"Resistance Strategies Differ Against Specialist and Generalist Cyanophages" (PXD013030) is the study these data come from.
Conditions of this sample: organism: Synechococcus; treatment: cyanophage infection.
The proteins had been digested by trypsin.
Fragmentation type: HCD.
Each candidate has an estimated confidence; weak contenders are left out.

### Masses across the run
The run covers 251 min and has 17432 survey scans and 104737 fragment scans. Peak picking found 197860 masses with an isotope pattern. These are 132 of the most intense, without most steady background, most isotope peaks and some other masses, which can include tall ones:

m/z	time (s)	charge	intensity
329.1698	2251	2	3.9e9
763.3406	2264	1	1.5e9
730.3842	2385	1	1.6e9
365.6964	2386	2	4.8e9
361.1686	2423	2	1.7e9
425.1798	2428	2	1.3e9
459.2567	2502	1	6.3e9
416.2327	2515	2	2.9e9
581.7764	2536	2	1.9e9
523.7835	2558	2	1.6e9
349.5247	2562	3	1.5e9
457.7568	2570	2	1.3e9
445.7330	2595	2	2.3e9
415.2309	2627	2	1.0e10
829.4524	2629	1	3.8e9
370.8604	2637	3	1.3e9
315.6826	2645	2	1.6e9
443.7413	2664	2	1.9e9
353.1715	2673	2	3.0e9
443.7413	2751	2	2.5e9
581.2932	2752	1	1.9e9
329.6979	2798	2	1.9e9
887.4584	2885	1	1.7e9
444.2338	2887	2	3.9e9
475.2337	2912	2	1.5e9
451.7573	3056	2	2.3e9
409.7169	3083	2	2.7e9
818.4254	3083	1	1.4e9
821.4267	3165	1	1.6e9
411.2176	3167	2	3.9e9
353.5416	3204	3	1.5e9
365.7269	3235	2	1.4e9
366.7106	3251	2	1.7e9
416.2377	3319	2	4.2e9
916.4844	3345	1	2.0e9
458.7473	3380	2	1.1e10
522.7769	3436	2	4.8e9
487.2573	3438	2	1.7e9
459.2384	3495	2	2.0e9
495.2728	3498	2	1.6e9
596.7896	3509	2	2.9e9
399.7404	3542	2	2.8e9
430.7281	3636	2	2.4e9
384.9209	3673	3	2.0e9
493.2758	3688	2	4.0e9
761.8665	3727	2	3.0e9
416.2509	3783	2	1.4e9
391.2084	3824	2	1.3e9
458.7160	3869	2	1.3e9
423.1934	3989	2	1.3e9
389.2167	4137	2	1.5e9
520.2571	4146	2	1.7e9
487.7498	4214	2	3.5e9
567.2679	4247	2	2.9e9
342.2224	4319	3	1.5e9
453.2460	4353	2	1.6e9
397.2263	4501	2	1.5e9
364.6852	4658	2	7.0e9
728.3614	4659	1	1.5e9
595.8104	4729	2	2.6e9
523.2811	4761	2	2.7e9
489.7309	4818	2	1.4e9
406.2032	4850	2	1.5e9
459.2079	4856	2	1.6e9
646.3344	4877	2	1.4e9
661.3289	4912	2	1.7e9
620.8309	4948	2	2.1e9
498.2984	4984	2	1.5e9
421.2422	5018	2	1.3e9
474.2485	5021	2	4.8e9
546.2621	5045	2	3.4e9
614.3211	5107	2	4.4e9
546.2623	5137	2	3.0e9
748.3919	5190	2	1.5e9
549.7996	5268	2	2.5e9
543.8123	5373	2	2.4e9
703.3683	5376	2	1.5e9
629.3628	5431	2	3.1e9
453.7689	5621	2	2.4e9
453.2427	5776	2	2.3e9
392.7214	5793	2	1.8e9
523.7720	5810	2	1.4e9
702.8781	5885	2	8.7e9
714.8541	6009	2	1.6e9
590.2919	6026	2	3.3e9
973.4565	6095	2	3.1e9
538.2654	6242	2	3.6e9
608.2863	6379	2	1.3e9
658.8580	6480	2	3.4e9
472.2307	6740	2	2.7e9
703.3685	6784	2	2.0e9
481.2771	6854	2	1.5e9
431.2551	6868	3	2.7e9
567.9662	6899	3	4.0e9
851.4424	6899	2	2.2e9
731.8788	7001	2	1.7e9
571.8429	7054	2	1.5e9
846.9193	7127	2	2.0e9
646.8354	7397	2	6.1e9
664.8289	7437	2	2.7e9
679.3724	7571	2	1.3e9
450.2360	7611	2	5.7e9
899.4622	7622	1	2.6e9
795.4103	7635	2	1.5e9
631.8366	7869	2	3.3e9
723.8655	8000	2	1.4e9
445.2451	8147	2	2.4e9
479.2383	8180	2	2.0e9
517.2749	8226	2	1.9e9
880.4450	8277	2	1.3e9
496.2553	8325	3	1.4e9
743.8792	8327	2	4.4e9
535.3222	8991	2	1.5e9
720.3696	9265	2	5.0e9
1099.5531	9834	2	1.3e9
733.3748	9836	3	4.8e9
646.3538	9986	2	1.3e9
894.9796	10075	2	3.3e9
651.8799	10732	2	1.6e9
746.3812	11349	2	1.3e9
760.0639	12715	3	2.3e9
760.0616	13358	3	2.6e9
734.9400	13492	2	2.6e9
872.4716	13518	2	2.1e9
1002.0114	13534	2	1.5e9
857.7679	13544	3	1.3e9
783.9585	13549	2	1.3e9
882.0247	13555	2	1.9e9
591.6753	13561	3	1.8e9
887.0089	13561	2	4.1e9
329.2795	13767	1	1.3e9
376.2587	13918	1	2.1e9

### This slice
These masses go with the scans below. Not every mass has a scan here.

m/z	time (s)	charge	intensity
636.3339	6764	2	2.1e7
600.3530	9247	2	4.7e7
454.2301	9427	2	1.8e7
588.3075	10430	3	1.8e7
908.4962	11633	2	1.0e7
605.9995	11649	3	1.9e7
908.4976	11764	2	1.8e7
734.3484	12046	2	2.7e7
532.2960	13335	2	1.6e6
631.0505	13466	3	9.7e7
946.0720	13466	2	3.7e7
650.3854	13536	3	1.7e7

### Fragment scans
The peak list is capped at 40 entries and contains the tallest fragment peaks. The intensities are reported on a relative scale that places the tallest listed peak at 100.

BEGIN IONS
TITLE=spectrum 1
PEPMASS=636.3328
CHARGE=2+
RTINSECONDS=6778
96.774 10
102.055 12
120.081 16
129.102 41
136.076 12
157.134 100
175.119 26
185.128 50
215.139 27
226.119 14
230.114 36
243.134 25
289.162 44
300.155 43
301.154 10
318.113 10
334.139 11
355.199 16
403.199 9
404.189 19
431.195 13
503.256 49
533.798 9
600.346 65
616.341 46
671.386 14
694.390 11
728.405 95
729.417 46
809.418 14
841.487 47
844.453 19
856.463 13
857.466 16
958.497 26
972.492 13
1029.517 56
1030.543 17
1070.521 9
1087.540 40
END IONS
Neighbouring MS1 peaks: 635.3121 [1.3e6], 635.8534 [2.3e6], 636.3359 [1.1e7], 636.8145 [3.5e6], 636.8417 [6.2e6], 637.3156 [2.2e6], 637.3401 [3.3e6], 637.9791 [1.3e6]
Shortlist:
- ALENDLIVDNR (confidence 99%)
Annotated peaks: 175.119 is y1 | 289.162 is y2 | 404.189 is y3 | 503.256 is y4 | 616.341 is y5 | 844.453 is y7 | 958.497 is y8 | 1087.540 is y9 | 185.128 is b2 | 1070.521 is y9-NH3 | 157.134 is a2 | 215.139 is LE-CO internal | 243.134 is LE internal | 102.055 is imm(E)

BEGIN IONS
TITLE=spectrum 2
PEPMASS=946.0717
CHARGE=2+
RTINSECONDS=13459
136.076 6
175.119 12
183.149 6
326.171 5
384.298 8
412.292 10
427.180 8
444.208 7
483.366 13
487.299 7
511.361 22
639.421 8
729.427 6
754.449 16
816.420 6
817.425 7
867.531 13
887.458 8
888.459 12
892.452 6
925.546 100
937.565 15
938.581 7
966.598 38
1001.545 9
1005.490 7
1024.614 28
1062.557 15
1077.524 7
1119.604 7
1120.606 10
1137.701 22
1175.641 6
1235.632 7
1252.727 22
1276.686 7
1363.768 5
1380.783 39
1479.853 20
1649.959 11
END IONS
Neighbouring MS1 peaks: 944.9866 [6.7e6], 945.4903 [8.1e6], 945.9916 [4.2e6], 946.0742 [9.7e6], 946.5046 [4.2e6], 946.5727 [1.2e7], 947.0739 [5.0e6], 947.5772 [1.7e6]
Shortlist:
- KIGLVQDLVPVLEQIAR (confidence 99%)
Annotated peaks: 175.119 is y1 | 487.299 is y4 | 729.427 is y6 | 925.546 is y8 | 1024.614 is y9 | 1137.701 is y10 | 1252.727 is y11 | 1380.783 is y12 | 1479.853 is y13 | 1649.959 is y15 | 412.292 is b4 | 511.361 is b5 | 639.421 is b6 | 754.449 is b7 | 867.531 is b8 | 966.598 is b9 | 1363.768 is y12-NH3 | 384.298 is a4 | 483.366 is a5 | 937.565 is p-NH3++

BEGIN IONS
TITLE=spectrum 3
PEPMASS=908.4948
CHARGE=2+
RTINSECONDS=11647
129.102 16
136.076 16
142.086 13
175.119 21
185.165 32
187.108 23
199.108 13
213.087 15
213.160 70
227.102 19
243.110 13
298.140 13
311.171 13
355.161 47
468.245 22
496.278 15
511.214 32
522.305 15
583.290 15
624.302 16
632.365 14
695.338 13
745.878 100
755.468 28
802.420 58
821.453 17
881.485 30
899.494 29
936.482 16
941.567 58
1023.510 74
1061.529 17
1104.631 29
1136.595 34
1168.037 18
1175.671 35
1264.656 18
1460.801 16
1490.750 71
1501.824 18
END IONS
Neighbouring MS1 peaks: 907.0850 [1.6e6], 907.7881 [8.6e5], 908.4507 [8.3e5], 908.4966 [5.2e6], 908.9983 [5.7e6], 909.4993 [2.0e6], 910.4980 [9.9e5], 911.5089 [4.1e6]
Shortlist:
- KE[+57.0215]GGLGDLAYPLVADLK (confidence 20%)
- KEGGLGD[+57.0215]LAYPLVADLK (confidence 10%)
- K[+57.0215]EGGLGDLAYPLVADLK (confidence 5%)
Annotated peaks under the best match: 755.468 is y7 | 1501.824 is y15 | 1061.529 is b10 | 129.102 is y1-H2O | 298.140 is b2-NH3 | 355.161 is b3-NH3 | 899.494 is p-H2O++ | 136.076 is imm(Y)

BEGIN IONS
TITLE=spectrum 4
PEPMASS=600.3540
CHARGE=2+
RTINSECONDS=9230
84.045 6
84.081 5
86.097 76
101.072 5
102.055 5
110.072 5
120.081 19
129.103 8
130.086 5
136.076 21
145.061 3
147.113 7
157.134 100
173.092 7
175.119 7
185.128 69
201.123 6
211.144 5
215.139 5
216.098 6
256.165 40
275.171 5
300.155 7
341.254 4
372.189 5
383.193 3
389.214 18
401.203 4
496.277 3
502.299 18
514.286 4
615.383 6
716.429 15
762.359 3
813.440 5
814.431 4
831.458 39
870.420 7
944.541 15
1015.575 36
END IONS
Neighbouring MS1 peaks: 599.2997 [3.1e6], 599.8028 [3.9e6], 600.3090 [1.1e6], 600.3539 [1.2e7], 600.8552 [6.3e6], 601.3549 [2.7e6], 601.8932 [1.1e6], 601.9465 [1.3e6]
Shortlist:
- AIAIDTILNQK (confidence 50%)
- AIAIDTIINQK (confidence 50%)
Annotated peaks under the best match: 147.113 is y1 | 275.171 is y2 | 389.214 is y3 | 502.299 is y4 | 615.383 is y5 | 716.429 is y6 | 831.458 is y7 | 944.541 is y8 | 1015.575 is y9 | 185.128 is b2 | 256.165 is b3 | 129.103 is y1-H2O | 130.086 is y1-NH3 | 372.189 is y3-NH3 | 813.440 is y7-H2O | 814.431 is y7-NH3 | 157.134 is a2 | 215.139 is TI internal | 300.155 is AID internal | 401.203 is AIDT internal | 84.045 is imm(Q-NH3) | 84.081 is imm(K-NH3) | 86.097 is imm(L/I) | 101.072 is imm(Q)

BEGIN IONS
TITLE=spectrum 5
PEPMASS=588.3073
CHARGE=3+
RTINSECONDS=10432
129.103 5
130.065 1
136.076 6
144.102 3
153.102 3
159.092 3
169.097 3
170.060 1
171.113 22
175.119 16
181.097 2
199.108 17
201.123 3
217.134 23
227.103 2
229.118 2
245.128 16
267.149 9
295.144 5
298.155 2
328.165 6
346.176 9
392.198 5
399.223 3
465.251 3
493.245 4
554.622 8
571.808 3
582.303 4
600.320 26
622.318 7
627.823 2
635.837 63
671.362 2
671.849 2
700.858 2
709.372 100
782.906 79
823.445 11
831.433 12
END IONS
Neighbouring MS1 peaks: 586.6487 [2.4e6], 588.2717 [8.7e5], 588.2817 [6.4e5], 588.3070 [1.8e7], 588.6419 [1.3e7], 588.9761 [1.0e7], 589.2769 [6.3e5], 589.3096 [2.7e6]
Shortlist:
- TPFFAGYRPQFYIR (confidence 99%)
Annotated peaks: 175.119 is y1 | 823.445 is y6 | 571.808 is y8++ | 600.320 is y9++ | 635.837 is y10++ | 709.372 is y11++ | 782.906 is y12++ | 831.433 is y13++ | 554.622 is y13+++ | 199.108 is b2 | 346.176 is b3 | 493.245 is b4 | 700.858 is y11-NH3++ | 181.097 is b2-H2O | 328.165 is b3-H2O | 171.113 is a2 | 465.251 is a4 | 582.303 is p-H2O+++ | 217.134 is PF-CO internal | 245.128 is PF internal | 267.149 is FF-CO internal | 295.144 is FF internal | 392.198 is PFF internal | 136.076 is imm(Y)

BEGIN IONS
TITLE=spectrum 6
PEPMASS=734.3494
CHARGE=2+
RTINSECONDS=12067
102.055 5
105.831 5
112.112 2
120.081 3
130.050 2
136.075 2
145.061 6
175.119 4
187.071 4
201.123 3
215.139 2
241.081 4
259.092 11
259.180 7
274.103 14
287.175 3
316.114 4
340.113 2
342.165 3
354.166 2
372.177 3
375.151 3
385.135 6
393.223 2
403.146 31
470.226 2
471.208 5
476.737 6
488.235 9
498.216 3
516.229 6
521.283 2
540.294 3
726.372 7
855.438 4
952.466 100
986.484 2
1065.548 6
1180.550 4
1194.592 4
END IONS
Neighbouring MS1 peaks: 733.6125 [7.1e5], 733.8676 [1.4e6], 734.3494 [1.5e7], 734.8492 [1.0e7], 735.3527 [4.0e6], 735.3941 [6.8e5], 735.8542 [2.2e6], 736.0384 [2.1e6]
Shortlist:
- SGEEIPEWFAFR (confidence 99%)
Annotated peaks: 175.119 is y1 | 393.223 is y3 | 540.294 is y4 | 726.372 is y5 | 952.466 is y7 | 476.737 is y7++ | 1065.548 is y8 | 1194.592 is y9 | 145.061 is b2 | 274.103 is b3 | 403.146 is b4 | 516.229 is b5 | 385.135 is b4-H2O | 498.216 is b5-H2O | 375.151 is a4 | 488.235 is a5 | 187.071 is GE internal | 241.081 is EE-H2O internal | 259.092 is EE internal | 316.114 is GEE internal | 354.166 is EEI-H2O internal | 372.177 is EEI internal | 102.055 is imm(E) | 120.081 is imm(F)

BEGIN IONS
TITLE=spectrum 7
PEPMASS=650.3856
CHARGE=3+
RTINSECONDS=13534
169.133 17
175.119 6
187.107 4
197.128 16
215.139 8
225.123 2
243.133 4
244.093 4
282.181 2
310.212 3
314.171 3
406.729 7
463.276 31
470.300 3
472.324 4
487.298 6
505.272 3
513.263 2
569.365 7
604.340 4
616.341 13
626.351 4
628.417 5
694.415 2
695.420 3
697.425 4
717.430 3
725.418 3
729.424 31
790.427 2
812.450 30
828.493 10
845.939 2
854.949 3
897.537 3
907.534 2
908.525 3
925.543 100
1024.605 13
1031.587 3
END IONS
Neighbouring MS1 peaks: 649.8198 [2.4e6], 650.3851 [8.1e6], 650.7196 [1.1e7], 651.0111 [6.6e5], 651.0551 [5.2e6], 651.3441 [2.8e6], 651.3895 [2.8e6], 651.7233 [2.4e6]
Against scan 2, the neutral mass is about 58.01 Da heavier. The peaks in common include that scan's y1, y4 and y6. Moved by the same mass: that scan's b4 to 470.300, b5 to 569.365, b6 to 697.425, b7 to 812.450, b8 to 925.543.
Shortlist:
- K[+58.0055]IGLVQDLVPVLEQIAR (confidence 75%)
Annotated peaks: 175.119 is y1 | 487.298 is y4 | 616.341 is y5 | 729.424 is y6 | 828.493 is y7 | 470.300 is b4 | 569.365 is b5 | 697.425 is b6 | 812.450 is b7 | 406.729 is b7++ | 925.543 is b8 | 1024.605 is b9 | 282.181 is b2-H2O | 897.537 is a8 | 169.133 is VP-CO internal | 197.128 is VP internal | 215.139 is LE-CO internal | 225.123 is LE-H2O internal | 243.133 is LE internal | 244.093 is QD internal | 310.212 is LVP internal

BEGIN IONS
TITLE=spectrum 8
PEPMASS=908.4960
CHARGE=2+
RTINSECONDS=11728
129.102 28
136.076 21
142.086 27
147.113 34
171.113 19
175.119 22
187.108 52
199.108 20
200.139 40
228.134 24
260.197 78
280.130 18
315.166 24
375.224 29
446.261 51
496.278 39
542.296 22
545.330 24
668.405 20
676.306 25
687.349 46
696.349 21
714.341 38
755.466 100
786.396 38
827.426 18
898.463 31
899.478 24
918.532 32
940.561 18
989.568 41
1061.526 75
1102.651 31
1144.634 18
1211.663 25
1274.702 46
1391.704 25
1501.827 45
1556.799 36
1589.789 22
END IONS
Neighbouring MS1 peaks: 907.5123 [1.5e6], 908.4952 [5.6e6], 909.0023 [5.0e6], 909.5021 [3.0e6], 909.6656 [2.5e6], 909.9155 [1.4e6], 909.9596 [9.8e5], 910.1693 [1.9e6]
Shortlist:
- [+57.0215]-KEGGLGDLAYPLVADLK (confidence 35%)
- KE[+57.0215]GGLGDLAYPLVADLK (confidence 30%)
- K[+57.0215]EGGLGDLAYPLVADLK (confidence 10%)
Annotated peaks under the best match: 147.113 is y1 | 260.197 is y2 | 375.224 is y3 | 446.261 is y4 | 545.330 is y5 | 755.466 is y7 | 918.532 is y8 | 989.568 is y9 | 1102.651 is y10 | 1274.702 is y12 | 1501.827 is y15 | 315.166 is b2 | 542.296 is b5 | 714.341 is b7 | 827.426 is b8 | 898.463 is b9 | 1061.526 is b10 | 1556.799 is b15 | 129.102 is y1-H2O | 171.113 is GL internal | 228.134 is GGL internal | 496.278 is PLVAD internal | 136.076 is imm(Y) | 899.478 is b9 13C

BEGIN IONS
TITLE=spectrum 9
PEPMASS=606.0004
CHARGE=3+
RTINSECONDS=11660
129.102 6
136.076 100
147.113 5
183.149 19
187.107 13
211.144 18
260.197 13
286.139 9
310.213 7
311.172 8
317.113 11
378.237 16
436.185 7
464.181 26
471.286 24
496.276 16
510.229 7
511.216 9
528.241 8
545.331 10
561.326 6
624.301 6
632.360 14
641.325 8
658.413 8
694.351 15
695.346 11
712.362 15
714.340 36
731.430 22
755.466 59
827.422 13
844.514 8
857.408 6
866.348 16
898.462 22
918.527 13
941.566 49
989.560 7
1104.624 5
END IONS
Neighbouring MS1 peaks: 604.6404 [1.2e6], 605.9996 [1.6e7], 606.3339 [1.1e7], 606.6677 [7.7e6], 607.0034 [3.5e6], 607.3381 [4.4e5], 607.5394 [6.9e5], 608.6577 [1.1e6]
Shortlist:
- [+57.0215]-KEGGLGDLAYPLVADLK (confidence 35%)
- KE[+57.0215]GGLGDLAYPLVADLK (confidence 15%)
- KEGGLGD[+57.0215]LAYPLVADLK (confidence 10%)
- K[+57.0215]EGGLGDLAYPLVADLK (confidence 10%)
Annotated peaks under the best match: 147.113 is y1 | 260.197 is y2 | 545.331 is y5 | 658.413 is y6 | 755.466 is y7 | 378.237 is y7++ | 918.527 is y8 | 989.560 is y9 | 714.340 is b7 | 827.422 is b8 | 898.462 is b9 | 129.102 is y1-H2O | 183.149 is PL-CO internal | 211.144 is PL internal | 286.139 is LGD internal | 310.213 is PLV internal | 496.276 is PLVAD internal | 136.076 is imm(Y)

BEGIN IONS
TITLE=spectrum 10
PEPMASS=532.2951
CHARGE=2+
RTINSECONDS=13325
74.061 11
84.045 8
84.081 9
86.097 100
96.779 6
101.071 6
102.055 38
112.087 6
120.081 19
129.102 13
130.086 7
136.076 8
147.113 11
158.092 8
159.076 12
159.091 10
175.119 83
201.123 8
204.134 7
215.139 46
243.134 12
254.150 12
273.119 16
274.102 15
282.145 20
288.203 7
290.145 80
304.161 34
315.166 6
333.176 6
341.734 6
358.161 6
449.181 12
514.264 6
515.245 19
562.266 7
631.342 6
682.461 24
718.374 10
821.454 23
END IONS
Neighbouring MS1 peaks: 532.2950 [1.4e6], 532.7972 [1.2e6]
Shortlist:
- EIDFWLLK (confidence 60%)
Annotated peaks: 147.113 is y1 | 821.454 is y6 | 243.134 is b2 | 358.161 is b3 | 129.102 is y1-H2O | 130.086 is y1-NH3 | 102.055 is a1 | 215.139 is a2 | 449.181 is DFW internal | 562.266 is IDFW internal | 84.045 is imm(E-H2O) | 84.081 is imm(K-NH3) | 86.097 is imm(L/I) | 120.081 is imm(F) | 159.091 is imm(W)

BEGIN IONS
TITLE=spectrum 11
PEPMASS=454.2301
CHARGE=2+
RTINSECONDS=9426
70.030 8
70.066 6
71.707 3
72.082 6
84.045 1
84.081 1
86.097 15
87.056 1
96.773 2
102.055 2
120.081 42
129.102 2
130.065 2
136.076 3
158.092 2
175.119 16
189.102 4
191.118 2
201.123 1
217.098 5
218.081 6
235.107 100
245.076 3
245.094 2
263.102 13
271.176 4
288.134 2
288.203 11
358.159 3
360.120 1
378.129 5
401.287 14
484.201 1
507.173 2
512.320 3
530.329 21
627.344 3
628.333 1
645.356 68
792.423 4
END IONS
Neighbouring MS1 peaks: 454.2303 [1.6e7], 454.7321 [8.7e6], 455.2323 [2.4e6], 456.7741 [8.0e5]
Shortlist:
- N[+0.9840]FDELLR (confidence 65%)
- N[+0.9840]FDEILR (confidence 35%)
Annotated peaks under the best match: 175.119 is y1 | 288.203 is y2 | 401.287 is y3 | 530.329 is y4 | 645.356 is y5 | 792.423 is y6 | 263.102 is b2 | 378.129 is b3 | 507.173 is b4 | 158.092 is y1-NH3 | 271.176 is y2-NH3 | 512.320 is y4-H2O | 627.344 is y5-H2O | 628.333 is y5-NH3 | 245.094 is b2-H2O | 360.120 is b3-H2O | 235.107 is a2 | 245.076 is DE internal | 358.159 is DEL internal | 84.045 is imm(E-H2O) | 86.097 is imm(L/I) | 102.055 is imm(E) | 120.081 is imm(F)

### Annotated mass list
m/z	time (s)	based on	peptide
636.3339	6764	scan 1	ALENDLIVDNR
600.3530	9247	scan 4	AIAIDTILNQK (I or L uncertain)
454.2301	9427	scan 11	N[+0.9840]FDELLR (I or L uncertain)
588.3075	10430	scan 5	TPFFAGYRPQFYIR
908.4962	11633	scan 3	KE[+57.0215]GGLGDLAYPLVADLK (only a guess)
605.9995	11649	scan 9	[+57.0215]-KEGGLGDLAYPLVADLK (only a guess)
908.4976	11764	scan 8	[+57.0215]-KEGGLGDLAYPLVADLK (only a guess)
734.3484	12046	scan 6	SGEEIPEWFAFR
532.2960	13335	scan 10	EIDFWLLK (uncertain)
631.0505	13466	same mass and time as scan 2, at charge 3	KIGLVQDLVPVLEQIAR
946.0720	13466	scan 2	KIGLVQDLVPVLEQIAR
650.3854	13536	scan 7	K[+58.0055]IGLVQDLVPVLEQIAR (uncertain)